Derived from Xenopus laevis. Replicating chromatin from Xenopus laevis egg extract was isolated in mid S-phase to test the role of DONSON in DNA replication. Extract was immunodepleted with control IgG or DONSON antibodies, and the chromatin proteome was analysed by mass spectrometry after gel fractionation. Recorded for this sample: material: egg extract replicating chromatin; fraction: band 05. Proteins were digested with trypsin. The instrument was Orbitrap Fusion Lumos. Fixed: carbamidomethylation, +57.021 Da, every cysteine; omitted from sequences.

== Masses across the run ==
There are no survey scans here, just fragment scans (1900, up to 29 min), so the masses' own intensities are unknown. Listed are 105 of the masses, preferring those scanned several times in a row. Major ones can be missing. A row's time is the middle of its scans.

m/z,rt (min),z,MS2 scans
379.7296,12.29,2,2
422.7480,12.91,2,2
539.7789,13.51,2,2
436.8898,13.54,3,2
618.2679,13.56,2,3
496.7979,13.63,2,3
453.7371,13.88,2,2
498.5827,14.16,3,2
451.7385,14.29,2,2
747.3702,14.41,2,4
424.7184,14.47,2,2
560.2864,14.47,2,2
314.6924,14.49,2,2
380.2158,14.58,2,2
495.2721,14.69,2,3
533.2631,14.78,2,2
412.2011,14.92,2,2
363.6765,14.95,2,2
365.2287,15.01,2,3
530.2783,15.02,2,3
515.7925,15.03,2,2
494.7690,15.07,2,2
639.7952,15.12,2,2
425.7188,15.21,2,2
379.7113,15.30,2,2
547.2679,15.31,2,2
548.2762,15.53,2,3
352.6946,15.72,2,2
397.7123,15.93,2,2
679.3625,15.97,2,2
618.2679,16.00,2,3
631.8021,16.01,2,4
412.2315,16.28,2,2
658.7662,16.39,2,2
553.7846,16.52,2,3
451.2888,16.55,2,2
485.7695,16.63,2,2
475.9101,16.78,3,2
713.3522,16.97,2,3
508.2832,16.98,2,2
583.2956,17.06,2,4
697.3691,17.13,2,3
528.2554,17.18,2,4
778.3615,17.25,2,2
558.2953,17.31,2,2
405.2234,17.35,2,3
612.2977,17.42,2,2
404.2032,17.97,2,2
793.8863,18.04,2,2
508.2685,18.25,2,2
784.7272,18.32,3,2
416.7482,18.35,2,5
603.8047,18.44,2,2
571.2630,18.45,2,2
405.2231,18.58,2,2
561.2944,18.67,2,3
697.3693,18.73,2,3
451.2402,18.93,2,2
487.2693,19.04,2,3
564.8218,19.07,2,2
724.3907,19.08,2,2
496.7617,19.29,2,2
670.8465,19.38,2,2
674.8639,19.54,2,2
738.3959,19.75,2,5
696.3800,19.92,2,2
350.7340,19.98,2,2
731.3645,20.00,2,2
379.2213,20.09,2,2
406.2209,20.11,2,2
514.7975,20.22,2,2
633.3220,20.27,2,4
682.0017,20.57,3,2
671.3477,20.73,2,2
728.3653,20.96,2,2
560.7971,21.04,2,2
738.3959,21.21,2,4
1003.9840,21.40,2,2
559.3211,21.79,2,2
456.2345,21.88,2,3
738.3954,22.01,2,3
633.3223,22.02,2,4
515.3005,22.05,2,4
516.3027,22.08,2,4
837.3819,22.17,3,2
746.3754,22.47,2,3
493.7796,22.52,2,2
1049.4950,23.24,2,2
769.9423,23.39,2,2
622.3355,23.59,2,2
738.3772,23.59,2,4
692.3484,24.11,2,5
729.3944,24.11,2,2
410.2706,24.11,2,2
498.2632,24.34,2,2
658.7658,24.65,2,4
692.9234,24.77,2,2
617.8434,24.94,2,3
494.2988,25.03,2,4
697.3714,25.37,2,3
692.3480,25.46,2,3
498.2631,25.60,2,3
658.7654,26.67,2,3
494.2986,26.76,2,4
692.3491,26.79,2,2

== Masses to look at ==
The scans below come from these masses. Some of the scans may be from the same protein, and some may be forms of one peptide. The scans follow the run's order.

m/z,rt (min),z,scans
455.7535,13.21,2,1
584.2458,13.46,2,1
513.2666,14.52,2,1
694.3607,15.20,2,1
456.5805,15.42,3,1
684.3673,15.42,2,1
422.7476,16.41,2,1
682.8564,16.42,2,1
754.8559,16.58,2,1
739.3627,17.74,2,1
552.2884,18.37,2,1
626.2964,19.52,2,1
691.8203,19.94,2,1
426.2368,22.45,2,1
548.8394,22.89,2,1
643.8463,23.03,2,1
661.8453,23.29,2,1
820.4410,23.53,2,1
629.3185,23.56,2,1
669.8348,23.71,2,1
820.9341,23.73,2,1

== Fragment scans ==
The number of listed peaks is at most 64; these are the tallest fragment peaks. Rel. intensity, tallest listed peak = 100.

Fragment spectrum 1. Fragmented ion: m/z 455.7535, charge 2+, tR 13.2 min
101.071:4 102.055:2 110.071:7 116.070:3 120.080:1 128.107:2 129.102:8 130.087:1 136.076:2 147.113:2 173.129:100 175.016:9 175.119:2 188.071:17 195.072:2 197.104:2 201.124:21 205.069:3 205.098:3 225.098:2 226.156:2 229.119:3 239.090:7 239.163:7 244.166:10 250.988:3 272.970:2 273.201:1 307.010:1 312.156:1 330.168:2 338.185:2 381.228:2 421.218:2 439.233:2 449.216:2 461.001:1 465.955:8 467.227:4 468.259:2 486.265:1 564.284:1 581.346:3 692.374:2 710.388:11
Peak labels: 147.113 = y1, 244.166 = y2, 381.228 = y3, 468.259 = y4, 581.346 = y5, 710.388 = y6, 201.124 = b2, 330.168 = b3, 129.102 = y1-H2O, 130.087 = y1-NH3, 226.156 = y2-H2O, 692.374 = y6-H2O, 312.156 = b3-H2O, 173.129 = a2, 197.104 = int SH-CO, 225.098 = int SH, 229.119 = int VE, 338.185 = int LSH, 467.227 = int ELSH, 102.055 = imm E, 110.071 = imm H
Matches: {"TVELSHPK": "very likely"}

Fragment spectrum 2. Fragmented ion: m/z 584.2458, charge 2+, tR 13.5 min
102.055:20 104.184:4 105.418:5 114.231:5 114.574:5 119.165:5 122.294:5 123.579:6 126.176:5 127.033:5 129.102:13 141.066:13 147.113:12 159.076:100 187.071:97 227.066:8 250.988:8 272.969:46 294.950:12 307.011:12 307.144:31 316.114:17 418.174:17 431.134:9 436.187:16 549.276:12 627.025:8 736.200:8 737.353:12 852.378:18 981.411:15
Peak labels: 147.113 = y1, 307.144 = y2, 436.187 = y3, 549.276 = y4, 737.353 = y6, 852.378 = y7, 981.411 = y8, 187.071 = b2, 316.114 = b3, 129.102 = y1-H2O, 418.174 = y3-H2O, 159.076 = a2, 102.055 = imm E
Matches: {"DAEDSTIECK": "near certain"}

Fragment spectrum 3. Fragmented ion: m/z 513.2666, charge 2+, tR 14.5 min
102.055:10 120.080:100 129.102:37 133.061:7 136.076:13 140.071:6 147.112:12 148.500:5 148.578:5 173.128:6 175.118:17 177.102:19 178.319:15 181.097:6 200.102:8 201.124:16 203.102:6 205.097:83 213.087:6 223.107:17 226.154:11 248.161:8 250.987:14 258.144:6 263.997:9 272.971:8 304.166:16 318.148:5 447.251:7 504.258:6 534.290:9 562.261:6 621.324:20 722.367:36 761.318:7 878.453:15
Peak labels: 147.112 = y1, 248.161 = y2, 447.251 = y4, 534.290 = y5, 621.324 = y6, 722.367 = y7, 878.453 = y9, 205.097 = b2, 304.166 = b3, 129.102 = y1-H2O, 177.102 = a2, 504.258 = parent-H2O 2+, 173.128 = int VT-CO, 200.102 = int AQ, 201.124 = int VT, 258.144 = int GVT, 120.080 = imm F
Matches: {"FGVTSSAQTK": "near certain"}

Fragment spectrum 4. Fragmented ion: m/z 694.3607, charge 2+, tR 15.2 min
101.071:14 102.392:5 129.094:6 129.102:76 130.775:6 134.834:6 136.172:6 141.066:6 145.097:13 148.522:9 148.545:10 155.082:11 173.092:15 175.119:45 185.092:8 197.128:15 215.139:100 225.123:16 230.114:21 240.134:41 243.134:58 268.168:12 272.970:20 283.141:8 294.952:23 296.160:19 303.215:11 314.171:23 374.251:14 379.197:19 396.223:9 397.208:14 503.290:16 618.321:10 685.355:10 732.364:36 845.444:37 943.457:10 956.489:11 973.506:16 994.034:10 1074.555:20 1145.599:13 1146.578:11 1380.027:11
Peak labels: 175.119 = y1, 303.215 = y2, 374.251 = y3, 503.290 = y4, 618.321 = y5, 732.364 = y6, 845.444 = y7, 973.506 = y8, 1074.555 = y9, 1145.599 = y10, 243.134 = b2, 314.171 = b3, 225.123 = b2-H2O, 296.160 = b3-H2O, 397.208 = b4-H2O, 215.139 = a2, 685.355 = parent-H2O 2+, 145.097 = int AT-CO, 155.082 = int AT-H2O, 173.092 = int AT, 230.114 = int TQ, 101.071 = imm Q
Matches: {"ELATQLNDEAKR": "near certain"}

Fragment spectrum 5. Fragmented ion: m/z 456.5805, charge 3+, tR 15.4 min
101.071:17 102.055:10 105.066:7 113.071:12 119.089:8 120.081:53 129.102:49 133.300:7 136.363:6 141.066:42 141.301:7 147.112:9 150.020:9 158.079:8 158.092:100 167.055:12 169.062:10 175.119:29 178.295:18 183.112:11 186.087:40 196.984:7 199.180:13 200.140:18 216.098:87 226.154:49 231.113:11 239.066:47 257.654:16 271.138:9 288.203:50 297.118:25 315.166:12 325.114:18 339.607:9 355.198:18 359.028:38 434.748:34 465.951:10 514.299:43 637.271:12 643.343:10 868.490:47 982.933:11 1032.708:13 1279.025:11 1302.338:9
Peak labels: 175.119 = y1, 288.203 = y2, 514.299 = y4, 257.654 = y4 2+, 643.343 = y5, 868.490 = y7, 434.748 = y7 2+, 186.087 = b2, 169.062 = b2-NH3, 158.092 = a2, 315.166 = int SQV, 355.198 = int PKE, 101.071 = imm Q, 102.055 = imm E
Matches: {"NASQVPKEPELR": "near certain"}

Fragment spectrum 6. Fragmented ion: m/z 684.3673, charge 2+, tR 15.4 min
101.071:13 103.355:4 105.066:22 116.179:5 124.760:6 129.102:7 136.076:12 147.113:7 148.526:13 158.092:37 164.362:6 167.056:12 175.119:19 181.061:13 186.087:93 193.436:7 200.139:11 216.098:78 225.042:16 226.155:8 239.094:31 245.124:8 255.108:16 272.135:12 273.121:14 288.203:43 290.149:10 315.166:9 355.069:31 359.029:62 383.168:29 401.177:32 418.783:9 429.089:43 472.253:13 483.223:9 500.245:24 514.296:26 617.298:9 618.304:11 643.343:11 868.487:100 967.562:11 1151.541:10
Same neutral mass as scan 5, in a different charge state and at about the same time. The peaks in common include that scan's b2, y1, y2, y4, y5 and y7.
Peak labels: 175.119 = y1, 288.203 = y2, 514.296 = y4, 643.343 = y5, 868.487 = y7, 967.562 = y8, 186.087 = b2, 273.121 = b3, 401.177 = b4, 500.245 = b5, 255.108 = b3-H2O, 383.168 = b4-H2O, 483.223 = b5-NH3, 158.092 = a2, 245.124 = a3, 472.253 = a5, 216.098 = int SQ, 226.155 = int PK, 315.166 = int SQV, 101.071 = imm Q
Matches: {"NASQVPKEPELR": "near certain"}

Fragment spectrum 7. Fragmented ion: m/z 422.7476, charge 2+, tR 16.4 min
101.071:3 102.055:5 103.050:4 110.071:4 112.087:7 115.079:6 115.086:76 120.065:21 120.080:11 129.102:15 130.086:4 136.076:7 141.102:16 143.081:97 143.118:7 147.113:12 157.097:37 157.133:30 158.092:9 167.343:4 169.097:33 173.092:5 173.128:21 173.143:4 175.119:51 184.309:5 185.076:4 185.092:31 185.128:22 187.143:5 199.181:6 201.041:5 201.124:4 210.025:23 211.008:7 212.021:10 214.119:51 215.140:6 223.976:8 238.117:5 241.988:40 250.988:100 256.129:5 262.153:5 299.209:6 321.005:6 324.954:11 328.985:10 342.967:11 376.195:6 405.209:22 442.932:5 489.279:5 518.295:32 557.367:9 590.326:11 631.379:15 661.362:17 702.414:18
Peak labels: 175.119 = y1, 405.209 = y3, 518.295 = y4, 631.379 = y5, 702.414 = y6, 143.081 = b2, 214.119 = b3, 158.092 = y1-NH3, 115.086 = a2, 102.055 = imm E, 112.087 = imm R-NH3
Matches: {"AAALLTER": "likely"}

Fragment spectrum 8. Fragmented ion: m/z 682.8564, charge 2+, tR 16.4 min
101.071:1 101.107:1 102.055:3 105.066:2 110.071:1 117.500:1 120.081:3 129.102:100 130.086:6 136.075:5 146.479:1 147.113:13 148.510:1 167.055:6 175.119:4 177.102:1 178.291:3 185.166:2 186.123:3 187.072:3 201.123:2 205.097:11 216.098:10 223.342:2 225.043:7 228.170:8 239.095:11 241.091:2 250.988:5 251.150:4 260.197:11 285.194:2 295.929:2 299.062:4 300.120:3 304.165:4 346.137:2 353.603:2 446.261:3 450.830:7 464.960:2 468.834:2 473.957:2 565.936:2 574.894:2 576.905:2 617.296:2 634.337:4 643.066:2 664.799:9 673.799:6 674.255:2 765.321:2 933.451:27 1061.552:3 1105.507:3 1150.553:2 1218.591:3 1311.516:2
Peak labels: 147.113 = y1, 260.197 = y2, 446.261 = y4, 634.337 = y6, 933.451 = y9, 1061.552 = y10, 205.097 = b2, 304.165 = b3, 1105.507 = b11, 1218.591 = b12, 129.102 = y1-H2O, 130.086 = y1-NH3, 177.102 = a2, 285.194 = int GVK, 300.120 = int PSD, 101.107 = imm K, 102.055 = imm E, 120.081 = imm F
Matches: {"FGVKPSDSTGELK": "near certain"}

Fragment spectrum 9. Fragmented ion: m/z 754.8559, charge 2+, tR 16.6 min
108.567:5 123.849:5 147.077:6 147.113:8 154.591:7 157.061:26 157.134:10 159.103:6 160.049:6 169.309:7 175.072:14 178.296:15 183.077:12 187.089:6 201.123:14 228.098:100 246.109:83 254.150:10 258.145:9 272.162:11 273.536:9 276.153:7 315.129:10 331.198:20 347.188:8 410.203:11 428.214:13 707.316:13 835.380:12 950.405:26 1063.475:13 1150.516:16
Peak labels: 147.113 = y1, 276.153 = y2, 347.188 = y3, 707.316 = y7, 835.380 = y8, 950.405 = y9, 1063.475 = y10, 1150.516 = y11, 175.072 = b2, 246.109 = b3, 258.145 = y2-H2O, 157.061 = b2-H2O, 228.098 = b3-H2O, 428.214 = b5-H2O, 147.077 = a2, 201.123 = int LS, 254.150 = int SAL-H2O, 272.162 = int SAL
Matches: {"SSALSLDQSEGSAEK": "near certain"}

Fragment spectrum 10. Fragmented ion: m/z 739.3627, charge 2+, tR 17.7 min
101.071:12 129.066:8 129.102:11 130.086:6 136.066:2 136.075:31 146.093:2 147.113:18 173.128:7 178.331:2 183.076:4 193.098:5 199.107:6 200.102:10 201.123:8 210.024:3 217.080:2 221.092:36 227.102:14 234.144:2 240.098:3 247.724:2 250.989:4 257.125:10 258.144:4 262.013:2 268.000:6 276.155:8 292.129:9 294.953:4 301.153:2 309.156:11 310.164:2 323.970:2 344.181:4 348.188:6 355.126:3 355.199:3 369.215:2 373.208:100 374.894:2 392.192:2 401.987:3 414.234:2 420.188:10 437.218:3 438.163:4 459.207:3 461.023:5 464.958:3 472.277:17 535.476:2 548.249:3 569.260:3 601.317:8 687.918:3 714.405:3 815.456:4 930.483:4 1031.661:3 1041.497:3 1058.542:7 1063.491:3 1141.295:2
Peak labels: 147.113 = y1, 276.155 = y2, 373.208 = y3, 472.277 = y4, 601.317 = y5, 714.405 = y6, 815.456 = y7, 930.483 = y8, 1058.542 = y9, 221.092 = b2, 292.129 = b3, 420.188 = b4, 548.249 = b5, 129.102 = y1-H2O, 130.086 = y1-NH3, 258.144 = y2-H2O, 355.199 = y3-H2O, 1041.497 = y9-NH3, 193.098 = a2, 392.192 = a4, 129.066 = int GA, 199.107 = int PE-CO, 200.102 = int AQ, 217.080 = int DT, 227.102 = int PE, 257.125 = int QQ, 344.181 = int TIE, 459.207 = int DTIE, 101.071 = imm Q, 136.075 = imm Y
Matches: {"YGAQQDTIEVPEK": "near certain"}

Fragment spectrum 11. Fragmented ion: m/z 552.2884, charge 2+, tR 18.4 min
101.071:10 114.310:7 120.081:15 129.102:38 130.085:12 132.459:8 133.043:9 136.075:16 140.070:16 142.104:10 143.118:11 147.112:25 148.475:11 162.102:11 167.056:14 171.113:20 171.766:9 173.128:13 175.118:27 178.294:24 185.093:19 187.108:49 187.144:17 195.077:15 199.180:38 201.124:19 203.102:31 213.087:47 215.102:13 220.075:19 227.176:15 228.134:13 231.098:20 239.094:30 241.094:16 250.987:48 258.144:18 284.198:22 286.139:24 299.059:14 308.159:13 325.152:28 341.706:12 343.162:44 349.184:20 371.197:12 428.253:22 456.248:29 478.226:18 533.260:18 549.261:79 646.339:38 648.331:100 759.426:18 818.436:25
Peak labels: 175.118 = y1, 349.184 = y3, 478.226 = y4, 549.261 = y5, 648.331 = y6, 818.436 = y8, 286.139 = b3, 343.162 = b4, 456.248 = b5, 325.152 = b4-H2O, 258.144 = a3, 428.253 = a5, 284.198 = int LGL
Matches: {"GDLGLVAESSR": "near certain"}

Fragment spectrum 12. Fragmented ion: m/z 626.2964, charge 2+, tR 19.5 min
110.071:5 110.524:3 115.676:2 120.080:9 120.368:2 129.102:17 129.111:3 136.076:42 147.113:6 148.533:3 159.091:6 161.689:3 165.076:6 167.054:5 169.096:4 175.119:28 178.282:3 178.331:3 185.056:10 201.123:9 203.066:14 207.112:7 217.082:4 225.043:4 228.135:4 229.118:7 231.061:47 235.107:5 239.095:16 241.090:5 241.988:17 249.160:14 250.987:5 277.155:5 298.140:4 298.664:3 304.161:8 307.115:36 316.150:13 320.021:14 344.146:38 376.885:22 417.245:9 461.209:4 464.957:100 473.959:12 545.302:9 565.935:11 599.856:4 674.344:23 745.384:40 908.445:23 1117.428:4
Peak labels: 175.119 = y1, 304.161 = y2, 417.245 = y3, 545.302 = y4, 674.344 = y5, 745.384 = y6, 908.445 = y7, 231.061 = b2, 344.146 = b3, 203.066 = a2, 316.150 = a3, 201.123 = int DL-CO, 207.112 = int YA-CO, 229.118 = int DL, 235.107 = int YA, 249.160 = int LY-CO, 277.155 = int LY, 136.076 = imm Y
Matches: {"DDLYAEQLER": "near certain"}

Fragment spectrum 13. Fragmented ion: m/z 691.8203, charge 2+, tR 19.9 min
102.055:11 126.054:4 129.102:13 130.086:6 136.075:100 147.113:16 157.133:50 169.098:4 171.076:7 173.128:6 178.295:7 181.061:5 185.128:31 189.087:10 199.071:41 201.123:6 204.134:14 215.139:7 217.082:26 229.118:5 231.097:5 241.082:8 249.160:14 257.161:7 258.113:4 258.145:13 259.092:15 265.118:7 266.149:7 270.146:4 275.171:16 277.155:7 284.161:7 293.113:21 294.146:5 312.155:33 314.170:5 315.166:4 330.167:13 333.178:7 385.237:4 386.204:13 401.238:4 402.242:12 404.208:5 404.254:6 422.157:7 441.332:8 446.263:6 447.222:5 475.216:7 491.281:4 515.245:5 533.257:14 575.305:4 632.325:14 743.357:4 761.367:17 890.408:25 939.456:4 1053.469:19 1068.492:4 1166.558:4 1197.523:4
Peak labels: 147.113 = y1, 275.171 = y2, 533.257 = y4, 632.325 = y5, 761.367 = y6, 890.408 = y7, 1053.469 = y8, 1166.558 = y9, 217.082 = b2, 330.167 = b3, 129.102 = y1-H2O, 130.086 = y1-NH3, 257.161 = y2-H2O, 258.145 = y2-NH3, 386.204 = y3-H2O, 515.245 = y4-H2O, 743.357 = y6-H2O, 199.071 = b2-H2O, 312.155 = b3-H2O, 475.216 = b4-H2O, 102.055 = a1, 189.087 = a2, 173.128 = int SL-CO, 201.123 = int SL, 229.118 = int EV, 231.097 = int EE-CO, 241.082 = int EE-H2O, 249.160 = int LY-CO, 259.092 = int EE, 265.118 = int YE-CO, 277.155 = int LY, 293.113 = int YE, 422.157 = int YEE, 136.075 = imm Y
Matches: {"ESLYEEVEEQK": "near certain"}

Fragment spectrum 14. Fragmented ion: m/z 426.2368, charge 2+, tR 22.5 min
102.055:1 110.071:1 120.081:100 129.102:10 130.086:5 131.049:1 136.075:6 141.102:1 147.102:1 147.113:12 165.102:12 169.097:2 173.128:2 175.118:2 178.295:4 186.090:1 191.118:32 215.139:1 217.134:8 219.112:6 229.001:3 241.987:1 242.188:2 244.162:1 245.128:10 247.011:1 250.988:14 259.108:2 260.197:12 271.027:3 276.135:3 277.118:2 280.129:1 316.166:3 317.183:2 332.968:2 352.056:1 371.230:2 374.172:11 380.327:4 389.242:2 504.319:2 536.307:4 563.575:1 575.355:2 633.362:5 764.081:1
Peak labels: 147.113 = y1, 260.197 = y2, 389.242 = y3, 536.307 = y4, 633.362 = y5, 317.183 = y5 2+, 219.112 = b2, 316.166 = b3, 129.102 = y1-H2O, 130.086 = y1-NH3, 242.188 = y2-H2O, 371.230 = y3-H2O, 191.118 = a2, 141.102 = int AP-CO, 169.097 = int AP, 217.134 = int PF-CO, 245.128 = int PF, 259.108 = int FE-H2O, 277.118 = int FE, 374.172 = int PFE, 102.055 = imm E, 120.081 = imm F
Matches: {"FAPFEIK": "very likely"}

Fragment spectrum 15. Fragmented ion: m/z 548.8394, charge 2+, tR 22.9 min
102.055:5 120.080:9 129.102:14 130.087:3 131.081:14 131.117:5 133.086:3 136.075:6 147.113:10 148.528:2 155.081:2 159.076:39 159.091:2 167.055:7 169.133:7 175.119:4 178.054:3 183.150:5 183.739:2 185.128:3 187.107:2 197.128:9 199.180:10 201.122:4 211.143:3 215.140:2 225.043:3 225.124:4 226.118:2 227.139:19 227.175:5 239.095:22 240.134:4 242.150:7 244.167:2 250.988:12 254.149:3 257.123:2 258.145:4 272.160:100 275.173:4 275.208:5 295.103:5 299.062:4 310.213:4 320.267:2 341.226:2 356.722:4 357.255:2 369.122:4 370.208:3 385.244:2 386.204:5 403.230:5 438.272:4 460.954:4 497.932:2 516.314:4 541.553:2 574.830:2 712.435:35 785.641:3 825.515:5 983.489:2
Peak labels: 147.113 = y1, 275.173 = y2, 403.230 = y3, 516.314 = y4, 712.435 = y6, 356.722 = y6 2+, 825.515 = y7, 159.076 = b2, 272.160 = b3, 385.244 = b4, 129.102 = y1-H2O, 130.087 = y1-NH3, 258.145 = y2-NH3, 386.204 = y3-NH3, 254.149 = b3-H2O, 131.081 = a2, 244.167 = a3, 169.133 = int PV-CO, 183.150 = int LP-CO, 185.128 = int AL, 197.128 = int PV, 199.180 = int LL-CO, 211.143 = int LP, 227.175 = int LL, 242.150 = int LQ, 257.123 = int QQ, 310.213 = int LPV, 370.208 = int LQQ, 438.272 = int PVLQ
Matches: {"SALLPVLQQK": "near certain"}

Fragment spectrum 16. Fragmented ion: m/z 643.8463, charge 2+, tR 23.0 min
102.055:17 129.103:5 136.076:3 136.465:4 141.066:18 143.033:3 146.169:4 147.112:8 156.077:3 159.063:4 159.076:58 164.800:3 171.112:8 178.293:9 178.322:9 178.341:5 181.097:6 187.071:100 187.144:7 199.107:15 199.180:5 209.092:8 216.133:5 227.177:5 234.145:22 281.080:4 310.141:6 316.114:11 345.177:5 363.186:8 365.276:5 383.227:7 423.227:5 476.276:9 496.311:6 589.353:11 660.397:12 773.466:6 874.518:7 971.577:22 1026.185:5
Peak labels: 147.112 = y1, 234.145 = y2, 363.186 = y3, 476.276 = y4, 589.353 = y5, 660.397 = y6, 773.466 = y7, 874.518 = y8, 971.577 = y9, 187.071 = b2, 316.114 = b3, 129.103 = y1-H2O, 216.133 = y2-H2O, 345.177 = y3-H2O, 159.076 = a2, 171.112 = int PT-CO, 181.097 = int PT-H2O, 199.107 = int PT, 199.180 = int LL-CO, 227.177 = int LL, 383.227 = int PTLA, 496.311 = int PTLAL, 102.055 = imm E
Matches: {"GEEPTLALLESK": "near certain"}

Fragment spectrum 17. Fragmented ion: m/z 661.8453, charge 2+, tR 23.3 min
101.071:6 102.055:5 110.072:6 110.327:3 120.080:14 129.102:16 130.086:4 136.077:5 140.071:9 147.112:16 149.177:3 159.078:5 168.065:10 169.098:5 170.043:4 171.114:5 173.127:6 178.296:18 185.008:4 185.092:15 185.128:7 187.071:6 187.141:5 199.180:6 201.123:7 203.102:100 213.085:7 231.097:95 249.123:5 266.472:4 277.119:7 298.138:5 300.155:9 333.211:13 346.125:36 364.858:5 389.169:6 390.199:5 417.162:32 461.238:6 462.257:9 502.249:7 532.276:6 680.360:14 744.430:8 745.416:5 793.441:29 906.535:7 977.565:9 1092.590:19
Peak labels: 147.112 = y1, 333.211 = y3, 462.257 = y4, 680.360 = y6, 793.441 = y7, 906.535 = y8, 977.565 = y9, 1092.590 = y10, 231.097 = b2, 346.125 = b3, 417.162 = b4, 129.102 = y1-H2O, 130.086 = y1-NH3, 213.085 = b2-H2O, 203.102 = a2, 389.169 = a4, 159.078 = int DA-CO, 185.128 = int AI, 187.071 = int DA, 249.123 = int FE-CO, 277.119 = int FE, 300.155 = int DAI, 461.238 = int IAFE, 102.055 = imm E, 120.080 = imm F
Matches: {"TEDAIIAFESVK": "near certain"}

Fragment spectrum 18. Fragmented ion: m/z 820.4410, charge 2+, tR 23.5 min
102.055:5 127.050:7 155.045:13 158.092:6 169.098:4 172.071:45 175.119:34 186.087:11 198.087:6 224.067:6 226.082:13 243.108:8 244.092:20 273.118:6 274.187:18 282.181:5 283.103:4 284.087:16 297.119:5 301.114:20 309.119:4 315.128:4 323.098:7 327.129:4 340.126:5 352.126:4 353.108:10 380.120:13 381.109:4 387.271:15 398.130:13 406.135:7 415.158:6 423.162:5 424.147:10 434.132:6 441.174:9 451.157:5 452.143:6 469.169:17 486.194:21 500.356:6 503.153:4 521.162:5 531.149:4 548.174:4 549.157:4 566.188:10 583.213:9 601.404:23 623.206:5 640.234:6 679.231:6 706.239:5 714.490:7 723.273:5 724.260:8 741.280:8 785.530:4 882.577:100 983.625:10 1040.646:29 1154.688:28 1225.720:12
Peak labels: 175.119 = y1, 274.187 = y2, 387.271 = y3, 500.356 = y4, 601.404 = y5, 714.490 = y6, 785.530 = y7, 882.577 = y8, 983.625 = y9, 1040.646 = y10, 1154.688 = y11, 1225.720 = y12, 172.071 = b2, 301.114 = b3, 415.158 = b4, 486.194 = b5, 158.092 = y1-NH3, 155.045 = b2-NH3, 283.103 = b3-H2O, 284.087 = b3-NH3, 398.130 = b4-NH3, 469.169 = b5-NH3, 583.213 = b6-NH3, 640.234 = b7-NH3, 741.280 = b8-NH3, 273.118 = a3, 169.098 = int PA, 186.087 = int NA, 226.082 = int NE-H2O, 243.108 = int ANG, 244.092 = int NE, 282.181 = int PAI, 297.119 = int ENA-H2O, 315.128 = int ENA, 102.055 = imm E
Matches: {"GNENANGTPAITLLVR": "near certain"}

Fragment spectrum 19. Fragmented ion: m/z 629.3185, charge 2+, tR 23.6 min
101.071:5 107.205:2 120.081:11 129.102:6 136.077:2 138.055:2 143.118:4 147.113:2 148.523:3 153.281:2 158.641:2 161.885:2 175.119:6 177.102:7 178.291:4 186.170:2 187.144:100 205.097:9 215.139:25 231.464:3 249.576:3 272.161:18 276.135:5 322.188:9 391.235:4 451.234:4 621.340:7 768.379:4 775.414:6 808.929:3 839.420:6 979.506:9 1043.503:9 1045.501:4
Peak labels: 175.119 = y1, 322.188 = y2, 451.234 = y3, 621.340 = y5, 768.379 = y6, 839.420 = y7, 1043.503 = y9, 215.139 = b2, 272.161 = b3, 775.414 = y7-CH4SO, 979.506 = y9-CH4SO, 187.144 = a2, 177.102 = int GF-CO, 205.097 = int GF, 276.135 = int GFA, 120.081 = imm F
Matches: {"TLGFAM(+15.99)GIEFR": "near certain"}

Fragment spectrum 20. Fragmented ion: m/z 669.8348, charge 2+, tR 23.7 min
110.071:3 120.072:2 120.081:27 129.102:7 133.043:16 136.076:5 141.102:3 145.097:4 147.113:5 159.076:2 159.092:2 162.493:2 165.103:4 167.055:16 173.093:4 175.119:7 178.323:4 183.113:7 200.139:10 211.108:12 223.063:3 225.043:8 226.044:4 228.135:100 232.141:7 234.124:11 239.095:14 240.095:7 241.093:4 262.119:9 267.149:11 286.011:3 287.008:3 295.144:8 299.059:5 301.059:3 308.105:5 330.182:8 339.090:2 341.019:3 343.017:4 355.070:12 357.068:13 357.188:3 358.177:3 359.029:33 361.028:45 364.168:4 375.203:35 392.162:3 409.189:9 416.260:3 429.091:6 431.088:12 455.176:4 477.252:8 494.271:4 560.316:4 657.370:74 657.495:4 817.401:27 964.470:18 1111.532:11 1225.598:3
Peak labels: 175.119 = y1, 232.141 = y2, 416.260 = y4, 560.316 = y6, 657.370 = y7, 817.401 = y8, 964.470 = y9, 1111.532 = y10, 228.135 = b2, 375.203 = b3, 211.108 = b2-NH3, 358.177 = b3-NH3, 200.139 = a2, 159.076 = int SA, 234.124 = int NF-CO, 262.119 = int NF, 267.149 = int FF-CO, 295.144 = int FF, 308.105 = int FC, 409.189 = int NFF, 455.176 = int FFC, 120.081 = imm F, 133.043 = imm C(cam)
Matches: {"INFFCPGSALGR": "near certain"}

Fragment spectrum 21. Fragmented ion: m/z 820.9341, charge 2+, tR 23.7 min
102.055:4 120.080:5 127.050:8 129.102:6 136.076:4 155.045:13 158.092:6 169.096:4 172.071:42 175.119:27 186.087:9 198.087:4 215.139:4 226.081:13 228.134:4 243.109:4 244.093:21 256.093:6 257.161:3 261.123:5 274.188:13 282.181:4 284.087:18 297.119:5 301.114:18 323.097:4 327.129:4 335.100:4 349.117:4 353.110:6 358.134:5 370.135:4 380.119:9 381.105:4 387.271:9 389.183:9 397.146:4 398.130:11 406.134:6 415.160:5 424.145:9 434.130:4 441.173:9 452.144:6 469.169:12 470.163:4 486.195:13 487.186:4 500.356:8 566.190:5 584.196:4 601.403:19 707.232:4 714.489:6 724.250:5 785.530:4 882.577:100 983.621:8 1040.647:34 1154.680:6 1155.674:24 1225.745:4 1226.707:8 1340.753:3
Compared with scan 18, the neutral mass is about 0.99 Da heavier. Recurring here: that scan's y3, y4, y5, y6, y7, y8, y9 and y10. Moved by the same mass: that scan's y11 to 1155.674, y12 to 1226.707.
Peak labels: 175.119 = y1, 274.188 = y2, 387.271 = y3, 500.356 = y4, 601.403 = y5, 714.489 = y6, 785.530 = y7, 882.577 = y8, 983.621 = y9, 1040.647 = y10, 1155.674 = y11, 1226.707 = y12, 1340.753 = y13, 172.071 = b2, 301.114 = b3, 415.160 = b4, 486.195 = b5, 158.092 = y1-NH3, 257.161 = y2-NH3, 155.045 = b2-NH3, 284.087 = b3-NH3, 397.146 = b4-H2O, 398.130 = b4-NH3, 469.169 = b5-NH3, 584.196 = b6-NH3, 169.096 = int PA, 186.087 = int NA, 215.139 = int IT, 226.081 = int NE-H2O, 244.093 = int NE, 282.181 = int PAI, 358.134 = int NEN, 102.055 = imm E
Matches: {"GNENAN(+0.98)GTPAITLLVR": "near certain"}

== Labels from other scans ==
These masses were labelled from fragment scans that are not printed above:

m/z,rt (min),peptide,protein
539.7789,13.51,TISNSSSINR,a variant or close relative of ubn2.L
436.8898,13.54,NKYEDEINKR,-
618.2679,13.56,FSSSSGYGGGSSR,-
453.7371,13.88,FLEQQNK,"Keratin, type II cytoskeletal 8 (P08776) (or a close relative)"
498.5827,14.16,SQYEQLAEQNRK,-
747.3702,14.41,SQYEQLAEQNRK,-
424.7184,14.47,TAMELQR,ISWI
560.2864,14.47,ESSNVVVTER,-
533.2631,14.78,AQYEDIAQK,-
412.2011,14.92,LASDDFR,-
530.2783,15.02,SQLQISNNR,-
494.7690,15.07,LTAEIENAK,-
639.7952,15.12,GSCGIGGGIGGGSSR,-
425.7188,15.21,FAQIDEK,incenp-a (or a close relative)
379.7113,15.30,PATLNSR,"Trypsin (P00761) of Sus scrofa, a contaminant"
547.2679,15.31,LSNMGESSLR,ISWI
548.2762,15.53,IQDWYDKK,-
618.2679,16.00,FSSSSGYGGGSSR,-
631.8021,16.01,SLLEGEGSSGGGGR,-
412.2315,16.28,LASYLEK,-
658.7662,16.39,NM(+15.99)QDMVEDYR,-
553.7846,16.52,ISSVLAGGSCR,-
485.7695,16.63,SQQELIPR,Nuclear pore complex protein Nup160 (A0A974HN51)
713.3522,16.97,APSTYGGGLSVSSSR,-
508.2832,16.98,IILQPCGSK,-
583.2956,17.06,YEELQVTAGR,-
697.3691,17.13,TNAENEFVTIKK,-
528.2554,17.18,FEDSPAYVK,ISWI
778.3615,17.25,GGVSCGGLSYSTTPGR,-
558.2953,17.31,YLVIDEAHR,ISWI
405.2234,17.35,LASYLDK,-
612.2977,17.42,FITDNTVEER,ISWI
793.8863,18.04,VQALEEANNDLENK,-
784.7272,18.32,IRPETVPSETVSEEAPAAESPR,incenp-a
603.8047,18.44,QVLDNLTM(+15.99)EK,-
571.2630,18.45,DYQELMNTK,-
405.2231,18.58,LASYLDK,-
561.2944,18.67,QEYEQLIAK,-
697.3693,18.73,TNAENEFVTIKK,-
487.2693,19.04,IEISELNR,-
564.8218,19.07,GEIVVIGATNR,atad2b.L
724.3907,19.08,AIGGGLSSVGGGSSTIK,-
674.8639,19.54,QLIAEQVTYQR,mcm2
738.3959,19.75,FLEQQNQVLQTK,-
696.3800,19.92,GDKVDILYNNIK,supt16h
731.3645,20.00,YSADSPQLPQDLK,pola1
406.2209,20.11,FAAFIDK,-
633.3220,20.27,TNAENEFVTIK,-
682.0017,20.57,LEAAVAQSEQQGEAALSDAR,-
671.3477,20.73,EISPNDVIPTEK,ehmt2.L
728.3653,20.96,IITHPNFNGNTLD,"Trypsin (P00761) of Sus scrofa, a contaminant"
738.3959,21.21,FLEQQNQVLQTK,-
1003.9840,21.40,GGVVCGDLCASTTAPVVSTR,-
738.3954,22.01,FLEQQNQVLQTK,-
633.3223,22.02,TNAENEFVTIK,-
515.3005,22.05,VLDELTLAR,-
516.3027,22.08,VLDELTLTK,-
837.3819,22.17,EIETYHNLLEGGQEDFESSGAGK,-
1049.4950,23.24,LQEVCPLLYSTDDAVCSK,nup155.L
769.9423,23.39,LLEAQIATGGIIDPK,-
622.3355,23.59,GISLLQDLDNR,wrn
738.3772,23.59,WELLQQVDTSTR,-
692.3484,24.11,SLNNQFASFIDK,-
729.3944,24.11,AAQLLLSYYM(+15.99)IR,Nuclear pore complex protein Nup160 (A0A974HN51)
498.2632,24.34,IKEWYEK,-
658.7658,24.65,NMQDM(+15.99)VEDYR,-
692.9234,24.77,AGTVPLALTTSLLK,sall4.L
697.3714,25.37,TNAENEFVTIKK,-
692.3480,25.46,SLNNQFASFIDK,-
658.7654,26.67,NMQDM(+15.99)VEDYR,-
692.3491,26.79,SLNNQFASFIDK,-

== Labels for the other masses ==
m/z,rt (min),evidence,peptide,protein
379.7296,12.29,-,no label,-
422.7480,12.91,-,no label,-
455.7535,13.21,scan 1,TVELSHPK,Cell division cycle associated 2 isoform X1 (A0A8J1MH99)
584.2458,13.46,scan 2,DAEDSTIECK,chaf1a-a (or a close relative)
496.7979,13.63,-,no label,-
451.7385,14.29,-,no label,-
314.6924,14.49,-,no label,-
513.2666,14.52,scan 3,FGVTSSAQTK,nup153.S
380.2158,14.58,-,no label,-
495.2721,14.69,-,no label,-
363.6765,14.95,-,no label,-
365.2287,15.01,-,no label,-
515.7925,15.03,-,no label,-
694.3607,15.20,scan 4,ELATQLNDEAKR,supt16h
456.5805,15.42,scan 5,NASQVPKEPELR,supt16h
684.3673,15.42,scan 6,NASQVPKEPELR,supt16h
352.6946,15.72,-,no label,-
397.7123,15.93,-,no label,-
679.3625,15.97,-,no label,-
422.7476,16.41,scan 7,AAALLTER (uncertain),"supt16h, if the peptide is right"
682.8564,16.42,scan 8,FGVKPSDSTGELK,nup153.S
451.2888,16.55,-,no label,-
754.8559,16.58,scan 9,SSALSLDQSEGSAEK,Cell division cycle associated 2 isoform X1 (A0A8J1MH99)
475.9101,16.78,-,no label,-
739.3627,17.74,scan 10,YGAQQDTIEVPEK,mcm2
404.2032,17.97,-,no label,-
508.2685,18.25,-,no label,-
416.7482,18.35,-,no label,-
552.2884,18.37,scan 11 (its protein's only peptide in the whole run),GDLGLVAESSR,lig1 (rests on one peptide)
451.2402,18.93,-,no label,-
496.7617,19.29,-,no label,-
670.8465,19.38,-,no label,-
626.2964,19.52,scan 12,DDLYAEQLER,supt16h
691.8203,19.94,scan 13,ESLYEEVEEQK,supt16h
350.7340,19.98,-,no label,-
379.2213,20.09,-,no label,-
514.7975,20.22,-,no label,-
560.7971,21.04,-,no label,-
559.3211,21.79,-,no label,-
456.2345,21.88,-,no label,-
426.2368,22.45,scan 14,FAPFEIK,chaf1a-a (or a close relative)
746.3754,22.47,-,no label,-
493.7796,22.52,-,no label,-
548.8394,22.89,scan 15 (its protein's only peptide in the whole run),SALLPVLQQK,pds5b-a (or a close relative) (rests on one peptide)
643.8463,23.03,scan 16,GEEPTLALLESK,Cell division cycle associated 2 isoform X1 (A0A8J1MH99)
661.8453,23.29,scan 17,TEDAIIAFESVK,ranbp2.L
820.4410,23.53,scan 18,GNENANGTPAITLLVR,supt16h
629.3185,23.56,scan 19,TLGFAM(+15.99)GIEFR,supt16h
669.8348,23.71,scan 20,INFFCPGSALGR,supt16h
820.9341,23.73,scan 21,GNENAN(+0.98)GTPAITLLVR,supt16h
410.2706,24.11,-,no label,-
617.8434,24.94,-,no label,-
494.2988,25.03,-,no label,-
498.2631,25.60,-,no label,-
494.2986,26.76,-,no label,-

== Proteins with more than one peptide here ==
- Scans 1, 9 and 16: 3 peptides of Cell division cycle associated 2 isoform X1 (LOC100462920, A0A8J1MH99). These scans cover residues 899-910, 976-990 and 1129-1136 of its 1144 residues.
- Scans 2 and 14: 2 peptides of Chromatin assembly factor 1 subunit A-A (chaf1a-a, Q98TA5). These scans cover residues 409-415 and 873-882 of its 896 residues. Each could also come from a close relative.
- Scans 3 and 8: 2 peptides of Nuclear pore complex protein Nup153 (nup153.S, A0A1L8FSD4). These scans cover residues 949-961 and 1016-1025 of its 1585 residues.
- Scans 4, 5, 6, 12, 13, 18, 19, 20 and 21: 7 peptides of FACT complex subunit SPT16 (supt16h, Q9W603). These scans cover residues 93-108, 348-358, 482-493, 516-527, 572-583, 763-772 and 1004-1014 of its 1035 residues. Scan 7 may belong here too.